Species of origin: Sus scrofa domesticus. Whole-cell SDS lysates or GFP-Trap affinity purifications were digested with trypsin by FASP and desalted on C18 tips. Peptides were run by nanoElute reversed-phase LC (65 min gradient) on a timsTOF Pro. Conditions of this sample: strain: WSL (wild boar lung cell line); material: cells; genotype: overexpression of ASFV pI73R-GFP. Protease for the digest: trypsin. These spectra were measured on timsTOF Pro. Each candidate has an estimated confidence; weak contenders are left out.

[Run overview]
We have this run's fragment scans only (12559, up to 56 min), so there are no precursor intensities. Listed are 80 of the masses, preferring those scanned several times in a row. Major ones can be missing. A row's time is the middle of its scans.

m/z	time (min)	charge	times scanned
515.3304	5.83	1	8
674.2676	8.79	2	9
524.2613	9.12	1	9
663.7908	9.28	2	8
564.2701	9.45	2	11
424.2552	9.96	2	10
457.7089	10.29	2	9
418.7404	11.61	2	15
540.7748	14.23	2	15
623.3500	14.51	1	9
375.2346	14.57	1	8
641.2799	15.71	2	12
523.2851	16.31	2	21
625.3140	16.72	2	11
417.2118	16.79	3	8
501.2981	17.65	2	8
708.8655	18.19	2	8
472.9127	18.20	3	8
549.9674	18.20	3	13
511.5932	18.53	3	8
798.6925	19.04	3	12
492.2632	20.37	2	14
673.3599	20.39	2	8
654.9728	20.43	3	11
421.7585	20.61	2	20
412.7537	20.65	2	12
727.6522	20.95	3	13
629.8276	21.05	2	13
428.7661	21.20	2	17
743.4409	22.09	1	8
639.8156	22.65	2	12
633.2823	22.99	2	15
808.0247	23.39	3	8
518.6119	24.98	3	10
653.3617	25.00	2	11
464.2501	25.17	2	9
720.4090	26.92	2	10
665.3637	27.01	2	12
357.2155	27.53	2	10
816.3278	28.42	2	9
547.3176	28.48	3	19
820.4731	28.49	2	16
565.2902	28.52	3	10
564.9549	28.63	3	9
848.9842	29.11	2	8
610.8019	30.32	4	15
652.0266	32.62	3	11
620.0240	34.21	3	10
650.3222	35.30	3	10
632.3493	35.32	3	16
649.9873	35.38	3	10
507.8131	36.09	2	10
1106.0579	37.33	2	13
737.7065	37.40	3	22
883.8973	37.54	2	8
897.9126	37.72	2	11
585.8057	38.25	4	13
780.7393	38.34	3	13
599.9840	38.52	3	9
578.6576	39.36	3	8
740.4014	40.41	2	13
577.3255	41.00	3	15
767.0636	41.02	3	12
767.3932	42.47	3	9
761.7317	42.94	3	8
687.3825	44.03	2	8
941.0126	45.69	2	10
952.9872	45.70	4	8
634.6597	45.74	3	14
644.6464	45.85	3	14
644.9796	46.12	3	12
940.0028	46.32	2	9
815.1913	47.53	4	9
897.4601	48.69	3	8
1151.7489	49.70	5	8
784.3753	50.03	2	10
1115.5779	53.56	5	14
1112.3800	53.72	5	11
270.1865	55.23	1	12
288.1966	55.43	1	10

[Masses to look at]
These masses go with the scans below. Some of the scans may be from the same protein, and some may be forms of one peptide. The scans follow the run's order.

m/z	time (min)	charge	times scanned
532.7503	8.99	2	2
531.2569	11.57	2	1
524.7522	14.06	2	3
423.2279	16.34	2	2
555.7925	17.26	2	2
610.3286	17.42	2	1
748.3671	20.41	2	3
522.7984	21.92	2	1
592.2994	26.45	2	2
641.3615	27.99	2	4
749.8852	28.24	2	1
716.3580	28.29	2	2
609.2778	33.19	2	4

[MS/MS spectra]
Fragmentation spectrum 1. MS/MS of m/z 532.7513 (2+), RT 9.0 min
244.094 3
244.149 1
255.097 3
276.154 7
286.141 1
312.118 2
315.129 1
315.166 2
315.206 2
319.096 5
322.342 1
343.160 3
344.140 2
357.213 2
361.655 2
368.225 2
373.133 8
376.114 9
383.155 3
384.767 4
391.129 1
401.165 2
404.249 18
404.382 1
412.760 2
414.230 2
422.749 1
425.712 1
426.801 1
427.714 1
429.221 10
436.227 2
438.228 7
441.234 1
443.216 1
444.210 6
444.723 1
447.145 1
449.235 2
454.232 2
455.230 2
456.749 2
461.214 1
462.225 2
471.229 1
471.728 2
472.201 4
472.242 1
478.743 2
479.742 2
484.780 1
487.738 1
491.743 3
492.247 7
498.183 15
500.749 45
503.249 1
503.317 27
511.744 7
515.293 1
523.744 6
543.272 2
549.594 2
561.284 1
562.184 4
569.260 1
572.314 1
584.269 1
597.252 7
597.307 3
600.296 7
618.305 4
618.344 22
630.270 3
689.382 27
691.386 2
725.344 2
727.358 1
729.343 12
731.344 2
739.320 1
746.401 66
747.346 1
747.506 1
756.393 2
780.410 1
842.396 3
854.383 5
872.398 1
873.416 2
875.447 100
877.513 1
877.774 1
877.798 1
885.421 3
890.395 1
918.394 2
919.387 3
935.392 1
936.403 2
Matches:
#1 (+42.01)-M(+15.99)EGADVKEK 99%
From: Large ribosomal subunit protein uL30 (A8YQT9)
Annotated peaks: 276.154 = y(2)+ | 404.249 = y(3)+ | 503.317 = y(4)+ | 618.344 = y(5)+ | 689.382 = y(6)+ | 746.401 = y(7)+ | 875.447 = y(8)+ | 438.228 = y(8)++ | 319.096 = b(2)+ | 376.114 = b(3)+ | 562.184 = b(5)+ | 918.394 = b(8)+ | 429.221 = y(8)-H2O++ | 255.097 = b(2)-CH4SO+ | 312.118 = b(3)-CH4SO+ | 383.155 = b(4)-CH4SO+ | 498.183 = b(5)-CH4SO+ | 597.252 = b(6)-CH4SO+ | 725.344 = b(7)-CH4SO+ | 854.383 = b(8)-CH4SO+ | 890.395 = a(8)+ | 500.749 = prec-CH4SO++ | 523.744 = prec-H2O++ | 244.094 = internal-GAD | 286.141 = internal-ADV | 343.160 = internal-GADV | 357.213 = internal-VKE | 373.133 = internal-EGAD | 472.242 = internal-DVKE

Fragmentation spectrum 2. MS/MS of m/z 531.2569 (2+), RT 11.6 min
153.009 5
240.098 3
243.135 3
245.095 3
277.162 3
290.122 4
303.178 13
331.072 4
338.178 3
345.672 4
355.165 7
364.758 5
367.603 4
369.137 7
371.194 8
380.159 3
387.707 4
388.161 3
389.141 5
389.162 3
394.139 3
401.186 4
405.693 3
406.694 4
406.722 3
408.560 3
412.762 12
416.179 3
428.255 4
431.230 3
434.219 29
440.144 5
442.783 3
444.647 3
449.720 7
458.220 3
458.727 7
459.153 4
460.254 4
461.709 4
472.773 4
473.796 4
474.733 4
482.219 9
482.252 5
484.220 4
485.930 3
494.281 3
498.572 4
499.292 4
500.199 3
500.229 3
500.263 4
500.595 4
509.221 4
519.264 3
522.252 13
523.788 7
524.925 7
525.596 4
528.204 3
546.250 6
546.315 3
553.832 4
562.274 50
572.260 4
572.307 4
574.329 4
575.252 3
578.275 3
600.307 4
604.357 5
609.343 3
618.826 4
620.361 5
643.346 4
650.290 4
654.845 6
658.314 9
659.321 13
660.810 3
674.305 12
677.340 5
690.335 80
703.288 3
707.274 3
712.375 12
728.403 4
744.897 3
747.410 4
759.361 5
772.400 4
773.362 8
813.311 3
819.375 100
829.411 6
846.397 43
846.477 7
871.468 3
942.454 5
Matches:
#1 EIEQQMQR 95%
From: carnitine O-palmitoyltransferase (CPT1A, A0A0B8RVZ5)
Annotated peaks: 303.178 = y(2)+ | 434.219 = y(3)+ | 562.274 = y(4)+ | 690.335 = y(5)+ | 345.672 = y(5)++ | 819.375 = y(6)+ | 243.135 = b(2)+ | 500.229 = b(4)+ | 401.186 = y(6)-H2O++ | 458.220 = y(7)-NH3++ | 482.219 = b(4)-H2O+ | 522.252 = prec-H2O++ | 371.194 = internal-IEQ

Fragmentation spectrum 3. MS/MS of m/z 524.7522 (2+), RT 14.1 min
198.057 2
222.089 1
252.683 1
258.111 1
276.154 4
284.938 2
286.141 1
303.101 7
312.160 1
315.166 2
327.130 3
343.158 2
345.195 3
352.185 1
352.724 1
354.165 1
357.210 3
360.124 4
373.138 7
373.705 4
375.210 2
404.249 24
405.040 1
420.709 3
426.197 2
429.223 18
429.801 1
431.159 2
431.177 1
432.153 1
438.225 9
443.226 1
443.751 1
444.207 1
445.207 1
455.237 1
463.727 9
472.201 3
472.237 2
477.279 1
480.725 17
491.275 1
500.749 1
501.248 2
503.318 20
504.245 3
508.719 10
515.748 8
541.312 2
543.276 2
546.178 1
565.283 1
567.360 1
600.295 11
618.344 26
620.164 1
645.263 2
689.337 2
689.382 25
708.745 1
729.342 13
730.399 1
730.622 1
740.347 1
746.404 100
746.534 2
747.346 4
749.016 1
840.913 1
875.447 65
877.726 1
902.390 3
Relative to scan 1, the neutral mass is about 16.00 Da lighter. Recurring here: scan 1's y(2)+, y(3)+, y(4)+, y(5)+, y(6)+, y(7)+, y(8)+ and y(8)++. Moved by the same mass: scan 1's b(2)+ to 303.101, b(3)+ to 360.124, b(8)+ to 902.390.
Matches:
#1 (+42.01)-MEGADVKEK 99%
From: Large ribosomal subunit protein uL30 (A8YQT9)
Annotated peaks: 276.154 = y(2)+ | 404.249 = y(3)+ | 503.318 = y(4)+ | 618.344 = y(5)+ | 689.382 = y(6)+ | 345.195 = y(6)++ | 746.404 = y(7)+ | 373.705 = y(7)++ | 875.447 = y(8)+ | 438.225 = y(8)++ | 303.101 = b(2)+ | 360.124 = b(3)+ | 431.159 = b(4)+ | 902.390 = b(8)+ | 429.223 = y(8)-H2O++ | 515.748 = prec-H2O++ | 286.141 = internal-ADV | 343.158 = internal-GADV | 357.210 = internal-VKE | 373.138 = internal-EGAD | 472.237 = internal-DVKE

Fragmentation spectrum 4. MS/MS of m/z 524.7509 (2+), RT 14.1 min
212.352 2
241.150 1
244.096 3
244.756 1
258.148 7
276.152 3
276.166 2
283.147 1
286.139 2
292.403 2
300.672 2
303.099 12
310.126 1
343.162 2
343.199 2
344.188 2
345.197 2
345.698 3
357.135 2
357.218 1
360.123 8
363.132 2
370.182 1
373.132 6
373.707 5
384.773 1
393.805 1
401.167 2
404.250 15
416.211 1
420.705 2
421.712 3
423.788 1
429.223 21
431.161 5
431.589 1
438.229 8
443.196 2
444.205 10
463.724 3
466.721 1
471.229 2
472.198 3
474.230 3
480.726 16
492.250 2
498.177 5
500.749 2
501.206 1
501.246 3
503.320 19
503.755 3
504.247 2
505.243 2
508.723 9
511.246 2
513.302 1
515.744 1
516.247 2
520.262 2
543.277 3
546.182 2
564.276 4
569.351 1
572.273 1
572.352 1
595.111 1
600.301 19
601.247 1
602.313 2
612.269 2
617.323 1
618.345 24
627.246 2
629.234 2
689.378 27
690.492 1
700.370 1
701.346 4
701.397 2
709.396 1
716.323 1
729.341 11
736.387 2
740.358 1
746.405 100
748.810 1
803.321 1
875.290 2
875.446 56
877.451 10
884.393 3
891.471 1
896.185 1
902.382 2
The same precursor as scan 3 and at about the same time. The peaks in common include scan 3's y(4)+, y(5)+, y(6)+, y(6)++, y(7)+, y(7)++, y(8)+ and y(8)++.
Matches:
#1 (+42.01)-MEGADVKEK 99%
From: Large ribosomal subunit protein uL30 (A8YQT9)
Annotated peaks: 276.152 = y(2)+ | 404.250 = y(3)+ | 503.320 = y(4)+ | 618.345 = y(5)+ | 689.378 = y(6)+ | 345.197 = y(6)++ | 746.405 = y(7)+ | 373.707 = y(7)++ | 875.446 = y(8)+ | 438.229 = y(8)++ | 303.099 = b(2)+ | 360.123 = b(3)+ | 431.161 = b(4)+ | 546.182 = b(5)+ | 902.382 = b(8)+ | 258.148 = y(2)-H2O+ | 300.672 = y(5)-H2O++ | 429.223 = y(8)-H2O++ | 627.246 = b(6)-H2O+ | 884.393 = b(8)-H2O+ | 515.744 = prec-H2O++ | 516.247 = prec-NH3++ | 286.139 = internal-ADV | 343.162 = internal-GADV | 343.199 = internal-DVK | 373.132 = internal-EGAD

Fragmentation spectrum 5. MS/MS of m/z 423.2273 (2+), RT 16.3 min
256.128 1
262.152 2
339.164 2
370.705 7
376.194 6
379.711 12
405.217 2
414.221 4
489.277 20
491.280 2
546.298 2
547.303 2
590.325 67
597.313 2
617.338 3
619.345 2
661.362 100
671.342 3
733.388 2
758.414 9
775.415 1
Matches:
#1 SPAQLSSR 99%
From: Nuclear receptor-binding protein 2 (A0A8D1DK77)
Annotated peaks: 262.152 = y(2)+ | 590.325 = y(5)+ | 661.362 = y(6)+ | 758.414 = y(7)+ | 379.711 = y(7)++ | 256.128 = b(3)+ | 671.342 = b(7)+ | 370.705 = y(7)-H2O++ | 414.221 = prec-H2O++

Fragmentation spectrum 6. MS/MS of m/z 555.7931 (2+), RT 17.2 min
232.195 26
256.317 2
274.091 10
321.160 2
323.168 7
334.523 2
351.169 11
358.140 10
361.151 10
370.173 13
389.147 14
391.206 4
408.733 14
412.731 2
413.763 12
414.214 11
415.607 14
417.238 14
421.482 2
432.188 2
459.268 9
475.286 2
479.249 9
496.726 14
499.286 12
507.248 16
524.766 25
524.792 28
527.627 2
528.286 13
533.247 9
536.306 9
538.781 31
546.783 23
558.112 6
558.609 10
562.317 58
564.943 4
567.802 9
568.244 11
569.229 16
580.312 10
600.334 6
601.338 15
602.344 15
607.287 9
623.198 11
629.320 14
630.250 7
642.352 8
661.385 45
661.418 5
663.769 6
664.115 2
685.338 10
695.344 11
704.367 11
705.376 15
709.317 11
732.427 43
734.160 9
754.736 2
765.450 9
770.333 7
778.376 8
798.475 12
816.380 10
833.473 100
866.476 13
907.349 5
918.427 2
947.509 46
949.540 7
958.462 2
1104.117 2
Matches:
#1 YNTAVSQLSK 99%
From: Structural maintenance of chromosomes protein (SMC4, A0A4X1VG91)
Annotated peaks: 475.286 = y(4)+ | 562.317 = y(5)+ | 661.385 = y(6)+ | 732.427 = y(7)+ | 833.473 = y(8)+ | 417.238 = y(8)++ | 947.509 = y(9)+ | 361.151 = b(3)-H2O+ | 432.188 = b(4)-H2O+ | 351.169 = a(3)+ | 546.783 = prec-H2O++

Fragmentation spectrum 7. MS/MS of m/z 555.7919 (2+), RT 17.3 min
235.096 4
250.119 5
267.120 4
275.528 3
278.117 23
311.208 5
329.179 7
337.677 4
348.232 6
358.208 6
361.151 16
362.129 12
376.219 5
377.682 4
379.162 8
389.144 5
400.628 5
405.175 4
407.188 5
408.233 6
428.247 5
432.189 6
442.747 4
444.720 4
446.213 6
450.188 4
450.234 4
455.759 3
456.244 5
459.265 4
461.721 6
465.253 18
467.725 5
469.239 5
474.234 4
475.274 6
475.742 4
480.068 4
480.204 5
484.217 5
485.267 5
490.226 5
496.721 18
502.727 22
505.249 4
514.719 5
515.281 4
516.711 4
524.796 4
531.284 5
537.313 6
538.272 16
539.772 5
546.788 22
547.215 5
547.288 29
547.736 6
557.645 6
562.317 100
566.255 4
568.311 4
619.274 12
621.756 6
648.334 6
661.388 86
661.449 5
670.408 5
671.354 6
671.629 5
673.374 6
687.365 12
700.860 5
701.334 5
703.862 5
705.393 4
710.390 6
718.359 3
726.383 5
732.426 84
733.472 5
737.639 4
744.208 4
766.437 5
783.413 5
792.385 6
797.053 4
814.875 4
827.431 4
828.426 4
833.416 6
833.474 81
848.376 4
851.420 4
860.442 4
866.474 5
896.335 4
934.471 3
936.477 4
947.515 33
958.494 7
Same precursor as scan 6 and at about the same time. Recurring here: scan 6's y(5)+, y(6)+, y(7)+, y(8)+ and y(9)+.
Matches:
#1 YNTAVSQLSK 99%
From: Structural maintenance of chromosomes protein (SMC4, A0A4X1VG91)
Annotated peaks: 562.317 = y(5)+ | 661.388 = y(6)+ | 732.426 = y(7)+ | 833.474 = y(8)+ | 947.515 = y(9)+ | 278.117 = b(2)+ | 379.162 = b(3)+ | 408.233 = y(8)-H2O++ | 465.253 = y(9)-H2O++ | 361.151 = b(3)-H2O+ | 432.189 = b(4)-H2O+ | 619.274 = b(6)-NH3+ | 250.119 = a(2)+ | 546.788 = prec-H2O++ | 547.288 = prec-H2O++ isotope

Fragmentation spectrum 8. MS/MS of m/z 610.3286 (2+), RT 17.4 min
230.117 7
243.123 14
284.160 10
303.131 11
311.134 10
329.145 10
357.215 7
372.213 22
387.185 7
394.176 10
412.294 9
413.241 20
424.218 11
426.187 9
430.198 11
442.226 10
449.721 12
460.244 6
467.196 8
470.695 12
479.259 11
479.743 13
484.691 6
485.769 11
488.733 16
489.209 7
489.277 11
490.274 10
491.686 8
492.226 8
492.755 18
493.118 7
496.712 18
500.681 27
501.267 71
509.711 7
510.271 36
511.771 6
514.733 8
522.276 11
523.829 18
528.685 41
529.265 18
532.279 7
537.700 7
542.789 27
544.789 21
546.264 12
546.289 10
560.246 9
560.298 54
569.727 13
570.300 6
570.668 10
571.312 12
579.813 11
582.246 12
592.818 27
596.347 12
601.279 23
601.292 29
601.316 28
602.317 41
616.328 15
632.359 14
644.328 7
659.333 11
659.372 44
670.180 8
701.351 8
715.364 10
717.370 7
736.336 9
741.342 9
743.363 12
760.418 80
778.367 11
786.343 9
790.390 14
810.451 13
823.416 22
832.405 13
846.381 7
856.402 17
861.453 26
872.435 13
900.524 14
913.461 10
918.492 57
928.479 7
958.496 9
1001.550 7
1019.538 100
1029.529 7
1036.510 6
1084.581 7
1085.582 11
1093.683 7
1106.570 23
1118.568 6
Matches:
#1 LSTGTTVADVQK 99%
From: PH domain-containing protein (A0A8D1P248)
Annotated peaks: 560.298 = y(5)+ | 659.372 = y(6)+ | 760.418 = y(7)+ | 861.453 = y(8)+ | 918.492 = y(9)+ | 1019.538 = y(10)+ | 510.271 = y(10)++ | 1106.570 = y(11)+ | 460.244 = b(5)+ | 357.215 = y(3)-NH3+ | 501.267 = y(10)-H2O++ | 544.789 = y(11)-H2O++ | 284.160 = b(3)-H2O+ | 442.226 = b(5)-H2O+ | 601.316 = prec-H2O++ | 387.185 = internal-TVAD

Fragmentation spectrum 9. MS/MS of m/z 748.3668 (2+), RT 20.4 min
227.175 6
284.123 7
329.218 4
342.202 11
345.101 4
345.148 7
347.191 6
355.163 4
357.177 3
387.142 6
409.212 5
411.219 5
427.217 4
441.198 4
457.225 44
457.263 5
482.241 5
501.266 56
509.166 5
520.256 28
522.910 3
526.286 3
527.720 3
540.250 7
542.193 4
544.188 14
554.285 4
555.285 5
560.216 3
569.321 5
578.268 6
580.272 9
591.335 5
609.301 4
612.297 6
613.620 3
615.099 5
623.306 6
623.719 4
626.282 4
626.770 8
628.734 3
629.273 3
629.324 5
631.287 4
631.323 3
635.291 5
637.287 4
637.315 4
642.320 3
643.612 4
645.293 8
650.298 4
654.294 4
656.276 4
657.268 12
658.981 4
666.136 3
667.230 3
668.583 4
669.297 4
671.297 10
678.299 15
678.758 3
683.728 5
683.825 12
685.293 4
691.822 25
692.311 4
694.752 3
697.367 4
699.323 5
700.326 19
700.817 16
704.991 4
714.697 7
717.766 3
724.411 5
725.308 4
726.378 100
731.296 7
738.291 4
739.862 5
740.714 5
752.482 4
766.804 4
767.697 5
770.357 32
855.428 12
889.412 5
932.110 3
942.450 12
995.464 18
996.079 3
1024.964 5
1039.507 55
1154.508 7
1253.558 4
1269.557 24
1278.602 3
Matches:
#1 ILDDPSEPQPGEAK 99%
From: carnitine O-palmitoyltransferase (CPT1A, A0A0B8RVZ5)
Annotated peaks: 347.191 = y(3)+ | 501.266 = y(5)+ | 629.324 = y(6)+ | 726.378 = y(7)+ | 855.428 = y(8)+ | 942.450 = y(9)+ | 1039.507 = y(10)+ | 520.256 = y(10)++ | 1269.557 = y(12)+ | 635.291 = y(12)++ | 691.822 = y(13)++ | 227.175 = b(2)+ | 342.202 = b(3)+ | 457.225 = b(4)+ | 554.285 = b(5)+ | 770.357 = b(7)+ | 995.464 = b(9)+ | 612.297 = y(6)-NH3+ | 626.282 = y(12)-H2O++ | 626.770 = y(12)-NH3++ | 623.306 = b(6)-H2O+ | 526.286 = a(5)+ | 739.862 = prec-NH3++ | 284.123 = internal-PGE | 355.163 = internal-EPQ | 441.198 = internal-LDDP | 580.272 = internal-PQPGEA

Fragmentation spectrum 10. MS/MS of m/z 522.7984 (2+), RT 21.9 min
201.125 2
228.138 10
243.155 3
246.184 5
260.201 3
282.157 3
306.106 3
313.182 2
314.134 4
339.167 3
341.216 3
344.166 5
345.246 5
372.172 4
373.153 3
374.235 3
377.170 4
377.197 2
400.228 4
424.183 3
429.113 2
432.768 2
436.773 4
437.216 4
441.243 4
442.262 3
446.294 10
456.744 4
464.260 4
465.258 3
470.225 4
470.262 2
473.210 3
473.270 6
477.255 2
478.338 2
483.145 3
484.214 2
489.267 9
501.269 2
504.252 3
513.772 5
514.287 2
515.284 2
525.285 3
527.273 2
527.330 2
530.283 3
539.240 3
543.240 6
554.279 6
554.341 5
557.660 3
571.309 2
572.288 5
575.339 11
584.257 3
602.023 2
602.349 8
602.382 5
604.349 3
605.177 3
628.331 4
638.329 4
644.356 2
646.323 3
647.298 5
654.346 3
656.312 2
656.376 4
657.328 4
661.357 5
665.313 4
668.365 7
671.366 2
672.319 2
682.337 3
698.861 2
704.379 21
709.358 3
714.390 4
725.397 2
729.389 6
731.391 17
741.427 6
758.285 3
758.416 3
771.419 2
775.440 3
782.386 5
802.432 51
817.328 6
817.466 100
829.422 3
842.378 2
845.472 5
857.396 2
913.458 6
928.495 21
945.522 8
Matches:
#1 VQLEETVVK 99%
From: Structural maintenance of chromosomes protein (SMC4, A0A4X1VG91)
Annotated peaks: 246.184 = y(2)+ | 345.246 = y(3)+ | 446.294 = y(4)+ | 575.339 = y(5)+ | 704.379 = y(6)+ | 817.466 = y(7)+ | 945.522 = y(8)+ | 473.270 = y(8)++ | 228.138 = b(2)+ | 341.216 = b(3)+ | 470.262 = b(4)+ | 400.228 = y(7)-H2O++ | 928.495 = y(8)-NH3+ | 464.260 = y(8)-H2O++ | 682.337 = b(6)-H2O+ | 782.386 = b(7)-NH3+ | 442.262 = a(4)+ | 514.287 = prec-NH3++
Another precursor seems to contribute: LQAEIDNIK (2+, m/z 522.29): 489.267 = y(4)+ | 602.349 = y(5)+ | 731.391 = y(6)+ | 802.432 = y(7)+

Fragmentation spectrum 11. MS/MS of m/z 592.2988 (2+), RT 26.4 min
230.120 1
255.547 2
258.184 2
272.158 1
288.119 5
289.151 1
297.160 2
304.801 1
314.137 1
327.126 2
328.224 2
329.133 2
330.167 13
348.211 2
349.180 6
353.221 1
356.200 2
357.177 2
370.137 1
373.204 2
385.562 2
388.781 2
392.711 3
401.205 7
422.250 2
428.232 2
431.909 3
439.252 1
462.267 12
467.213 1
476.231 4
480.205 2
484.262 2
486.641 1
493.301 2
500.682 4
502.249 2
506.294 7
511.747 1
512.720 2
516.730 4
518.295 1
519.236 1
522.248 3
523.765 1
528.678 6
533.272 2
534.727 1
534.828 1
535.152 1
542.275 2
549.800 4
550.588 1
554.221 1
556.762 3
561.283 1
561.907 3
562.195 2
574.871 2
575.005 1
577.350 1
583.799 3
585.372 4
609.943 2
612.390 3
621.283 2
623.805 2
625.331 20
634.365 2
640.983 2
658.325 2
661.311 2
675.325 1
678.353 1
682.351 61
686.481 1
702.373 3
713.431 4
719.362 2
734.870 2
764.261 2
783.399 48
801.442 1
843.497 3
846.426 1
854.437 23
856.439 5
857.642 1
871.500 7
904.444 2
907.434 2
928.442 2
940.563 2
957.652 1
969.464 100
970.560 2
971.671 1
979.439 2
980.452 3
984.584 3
Matches:
#1 TLDATGYLSSR 99%
From: carnitine O-palmitoyltransferase (CPT1A, A0A0B8RVZ5)
Annotated peaks: 349.180 = y(3)+ | 462.267 = y(4)+ | 625.331 = y(5)+ | 682.351 = y(6)+ | 783.399 = y(7)+ | 854.437 = y(8)+ | 969.464 = y(9)+ | 330.167 = b(3)+ | 401.205 = b(4)+ | 502.249 = b(5)+ | 476.231 = y(9)-H2O++ | 904.444 = b(9)-H2O+ | 288.119 = internal-DAT

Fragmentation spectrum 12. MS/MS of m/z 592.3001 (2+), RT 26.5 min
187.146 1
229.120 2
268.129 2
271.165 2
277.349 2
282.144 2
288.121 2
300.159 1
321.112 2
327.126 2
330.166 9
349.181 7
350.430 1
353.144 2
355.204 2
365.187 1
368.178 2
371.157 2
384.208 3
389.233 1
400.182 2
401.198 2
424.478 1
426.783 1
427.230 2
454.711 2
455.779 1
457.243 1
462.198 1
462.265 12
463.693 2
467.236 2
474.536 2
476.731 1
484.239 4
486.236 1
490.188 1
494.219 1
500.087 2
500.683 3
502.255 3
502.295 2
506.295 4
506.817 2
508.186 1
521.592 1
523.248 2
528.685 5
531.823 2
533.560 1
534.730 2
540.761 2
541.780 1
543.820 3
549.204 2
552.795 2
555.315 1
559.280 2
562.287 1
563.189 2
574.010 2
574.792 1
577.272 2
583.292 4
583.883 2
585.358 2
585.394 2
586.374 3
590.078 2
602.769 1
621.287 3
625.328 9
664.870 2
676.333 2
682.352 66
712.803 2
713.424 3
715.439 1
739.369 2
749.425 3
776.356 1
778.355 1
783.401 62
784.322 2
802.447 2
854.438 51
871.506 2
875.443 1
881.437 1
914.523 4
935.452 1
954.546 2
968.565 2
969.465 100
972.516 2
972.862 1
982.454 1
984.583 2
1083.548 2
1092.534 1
The same precursor as scan 11 and at about the same time. Shared peaks include that scan's b(5)+, y(3)+, y(4)+, y(5)+, y(6)+, y(7)+, y(8)+ and y(9)+.
Matches:
#1 TLDATGYLSSR 99%
From: carnitine O-palmitoyltransferase (CPT1A, A0A0B8RVZ5)
Annotated peaks: 349.181 = y(3)+ | 462.265 = y(4)+ | 625.328 = y(5)+ | 682.352 = y(6)+ | 783.401 = y(7)+ | 854.438 = y(8)+ | 969.465 = y(9)+ | 541.780 = y(10)++ | 330.166 = b(3)+ | 401.198 = b(4)+ | 502.255 = b(5)+ | 559.280 = b(6)+ | 476.731 = y(9)-NH3++ | 484.239 = b(5)-H2O+ | 187.146 = a(2)+ | 583.292 = prec-H2O++ | 229.120 = internal-LD | 288.121 = internal-DAT

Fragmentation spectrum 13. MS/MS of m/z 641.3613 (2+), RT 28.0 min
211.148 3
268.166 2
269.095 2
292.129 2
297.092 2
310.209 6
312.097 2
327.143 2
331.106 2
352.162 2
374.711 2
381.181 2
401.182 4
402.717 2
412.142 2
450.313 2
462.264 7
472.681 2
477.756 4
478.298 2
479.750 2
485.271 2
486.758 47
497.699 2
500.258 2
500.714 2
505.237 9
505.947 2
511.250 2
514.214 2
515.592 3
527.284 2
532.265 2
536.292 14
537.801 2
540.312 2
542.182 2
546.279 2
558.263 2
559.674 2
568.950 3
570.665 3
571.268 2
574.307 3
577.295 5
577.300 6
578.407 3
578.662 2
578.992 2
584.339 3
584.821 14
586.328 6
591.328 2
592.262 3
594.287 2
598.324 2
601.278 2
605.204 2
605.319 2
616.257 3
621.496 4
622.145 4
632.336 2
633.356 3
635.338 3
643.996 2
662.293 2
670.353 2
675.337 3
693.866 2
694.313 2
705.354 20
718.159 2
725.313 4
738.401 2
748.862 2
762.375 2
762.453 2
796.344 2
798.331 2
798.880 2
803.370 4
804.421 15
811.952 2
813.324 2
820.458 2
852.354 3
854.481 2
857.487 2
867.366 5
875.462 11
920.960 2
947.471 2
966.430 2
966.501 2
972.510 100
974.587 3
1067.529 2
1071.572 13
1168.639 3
Matches:
#1 LPVPAVQDTVSR 99%
From: carnitine O-palmitoyltransferase (CPT1A, A0A0B8RVZ5)
Annotated peaks: 462.264 = y(4)+ | 577.295 = y(5)+ | 705.354 = y(6)+ | 804.421 = y(7)+ | 402.717 = y(7)++ | 875.462 = y(8)+ | 972.510 = y(9)+ | 486.758 = y(9)++ | 1071.572 = y(10)+ | 536.292 = y(10)++ | 1168.639 = y(11)+ | 584.821 = y(11)++ | 211.148 = b(2)+ | 310.209 = b(3)+ | 478.298 = b(5)+ | 820.458 = b(8)+ | 477.756 = y(9)-H2O++ | 527.284 = y(10)-H2O++ | 268.166 = internal-VPA | 511.250 = internal-PAVQD

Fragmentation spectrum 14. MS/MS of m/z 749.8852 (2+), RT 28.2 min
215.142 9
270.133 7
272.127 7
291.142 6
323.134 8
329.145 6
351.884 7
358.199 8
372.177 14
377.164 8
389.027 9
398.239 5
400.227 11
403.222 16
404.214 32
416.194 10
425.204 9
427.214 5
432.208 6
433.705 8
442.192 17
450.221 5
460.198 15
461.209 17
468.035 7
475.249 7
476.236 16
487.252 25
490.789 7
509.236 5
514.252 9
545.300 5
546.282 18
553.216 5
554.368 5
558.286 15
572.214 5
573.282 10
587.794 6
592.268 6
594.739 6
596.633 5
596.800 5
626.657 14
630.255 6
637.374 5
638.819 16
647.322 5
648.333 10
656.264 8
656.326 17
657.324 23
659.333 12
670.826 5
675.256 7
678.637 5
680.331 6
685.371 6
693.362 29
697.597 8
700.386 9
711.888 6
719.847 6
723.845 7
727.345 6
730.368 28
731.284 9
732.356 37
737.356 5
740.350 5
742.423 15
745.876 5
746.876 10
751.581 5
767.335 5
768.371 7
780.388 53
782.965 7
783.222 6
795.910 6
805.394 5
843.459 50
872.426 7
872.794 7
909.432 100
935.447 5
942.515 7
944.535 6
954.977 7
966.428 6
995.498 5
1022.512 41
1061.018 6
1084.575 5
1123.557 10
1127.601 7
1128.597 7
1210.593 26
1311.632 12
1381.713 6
Matches:
#1 ELEANVLATAPDQK 90%
From: Structural maintenance of chromosomes protein (SMC4, A0A4X1VG91)
Annotated peaks: 487.252 = y(4)+ | 558.286 = y(5)+ | 659.333 = y(6)+ | 730.368 = y(7)+ | 843.459 = y(8)+ | 942.515 = y(9)+ | 1127.601 = y(11)+ | 685.371 = y(13)++ | 372.177 = b(3)+ | 656.326 = b(6)+ | 425.204 = b(4)-H2O+ | 995.498 = b(10)-NH3+ | 215.142 = a(2)+ | 1128.597 = y(11)+ isotope
Another precursor seems to contribute: STTSTIESFAAQEK (2+, m/z 750.36): 377.164 = b(4)+ | 404.214 = y(3)+ | 475.249 = y(4)+ | 780.388 = y(7)+ | 909.432 = y(8)+ | 1022.512 = y(9)+ | 1123.557 = y(10)+ | 1210.593 = y(11)+

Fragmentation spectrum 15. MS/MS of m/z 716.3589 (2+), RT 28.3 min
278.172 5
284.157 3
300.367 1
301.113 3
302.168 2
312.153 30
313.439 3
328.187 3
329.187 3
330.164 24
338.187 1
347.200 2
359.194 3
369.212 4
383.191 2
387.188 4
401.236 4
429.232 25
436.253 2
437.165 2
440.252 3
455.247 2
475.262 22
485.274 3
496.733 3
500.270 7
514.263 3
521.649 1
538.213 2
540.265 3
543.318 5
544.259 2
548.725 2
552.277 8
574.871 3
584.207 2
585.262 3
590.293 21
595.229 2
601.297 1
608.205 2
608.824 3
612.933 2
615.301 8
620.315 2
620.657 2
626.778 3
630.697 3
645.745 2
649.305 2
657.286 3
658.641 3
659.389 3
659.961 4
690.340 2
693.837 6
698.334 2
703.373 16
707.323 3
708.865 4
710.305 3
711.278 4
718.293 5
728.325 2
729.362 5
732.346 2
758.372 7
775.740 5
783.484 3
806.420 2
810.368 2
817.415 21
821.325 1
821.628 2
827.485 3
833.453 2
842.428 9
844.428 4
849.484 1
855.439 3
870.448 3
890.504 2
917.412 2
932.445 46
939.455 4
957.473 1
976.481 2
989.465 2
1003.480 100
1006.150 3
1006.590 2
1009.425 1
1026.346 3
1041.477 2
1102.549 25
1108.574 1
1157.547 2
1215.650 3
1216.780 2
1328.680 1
Matches:
#1 DTLVADNLDQATR 99%
From: Structural maintenance of chromosomes protein (SMC4, A0A4X1VG91)
Annotated peaks: 347.200 = y(3)+ | 475.262 = y(4)+ | 590.293 = y(5)+ | 703.373 = y(6)+ | 817.415 = y(7)+ | 932.445 = y(8)+ | 1003.480 = y(9)+ | 1102.549 = y(10)+ | 1215.650 = y(11)+ | 330.164 = b(3)+ | 429.232 = b(4)+ | 500.270 = b(5)+ | 615.301 = b(6)+ | 842.428 = b(8)+ | 329.187 = y(3)-H2O+ | 312.153 = b(3)-H2O+ | 939.455 = b(9)-H2O+ | 302.168 = a(3)+ | 301.113 = internal-ADN

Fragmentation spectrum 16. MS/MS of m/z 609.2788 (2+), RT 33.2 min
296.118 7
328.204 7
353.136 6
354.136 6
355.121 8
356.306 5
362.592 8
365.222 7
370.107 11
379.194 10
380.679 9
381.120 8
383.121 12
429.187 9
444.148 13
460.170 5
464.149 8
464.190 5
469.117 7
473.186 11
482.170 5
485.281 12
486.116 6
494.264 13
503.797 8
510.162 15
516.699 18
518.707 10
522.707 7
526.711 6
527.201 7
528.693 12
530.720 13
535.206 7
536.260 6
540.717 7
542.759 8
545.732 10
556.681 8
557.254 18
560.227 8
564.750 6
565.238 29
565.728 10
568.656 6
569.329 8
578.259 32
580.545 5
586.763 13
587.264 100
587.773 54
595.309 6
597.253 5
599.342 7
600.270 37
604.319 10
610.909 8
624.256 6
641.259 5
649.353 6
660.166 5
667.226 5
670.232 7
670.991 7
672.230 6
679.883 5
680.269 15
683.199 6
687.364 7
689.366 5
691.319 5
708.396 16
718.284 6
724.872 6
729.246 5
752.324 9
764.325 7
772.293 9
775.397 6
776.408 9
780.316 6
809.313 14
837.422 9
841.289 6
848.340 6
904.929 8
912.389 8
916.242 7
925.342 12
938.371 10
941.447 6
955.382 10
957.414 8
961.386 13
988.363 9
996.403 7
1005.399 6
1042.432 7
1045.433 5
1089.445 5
Matches: unidentified

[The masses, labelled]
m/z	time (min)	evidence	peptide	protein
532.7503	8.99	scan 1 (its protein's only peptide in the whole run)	(+42.01)-M(+15.99)EGADVKEK	Large ribosomal subunit protein uL30 (A8YQT9) (rests on one peptide)
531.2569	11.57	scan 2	EIEQQMQR	CPT1A
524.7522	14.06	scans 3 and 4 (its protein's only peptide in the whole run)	(+42.01)-MEGADVKEK	Large ribosomal subunit protein uL30 (A8YQT9) (rests on one peptide)
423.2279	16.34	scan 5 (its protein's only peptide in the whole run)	SPAQLSSR	Nuclear receptor-binding protein 2 (A0A8D1DK77) (rests on one peptide)
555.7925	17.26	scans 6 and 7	YNTAVSQLSK	SMC4
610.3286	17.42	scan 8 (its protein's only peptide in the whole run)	LSTGTTVADVQK	PH domain-containing protein (A0A8D1P248) (rests on one peptide)
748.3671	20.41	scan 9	ILDDPSEPQPGEAK	CPT1A
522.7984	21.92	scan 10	VQLEETVVK	SMC4
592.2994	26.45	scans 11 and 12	TLDATGYLSSR	CPT1A
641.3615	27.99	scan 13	LPVPAVQDTVSR	CPT1A
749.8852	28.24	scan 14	ELEANVLATAPDQK	SMC4
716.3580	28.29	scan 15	DTLVADNLDQATR	SMC4
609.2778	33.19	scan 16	not assigned	-

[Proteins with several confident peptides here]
- Scans 2, 9, 11, 12 and 13: 4 peptides of carnitine O-palmitoyltransferase (CPT1A, A0A0B8RVZ5). These scans cover residues 90-100, 174-185 and 357-378 of its 772 residues.
- Scans 6, 7, 10, 14 and 15: 4 peptides of Structural maintenance of chromosomes protein (SMC4, A0A4X1VG91). These scans cover residues 513-522, 714-726, 798-806 and 841-854 of its 1288 residues.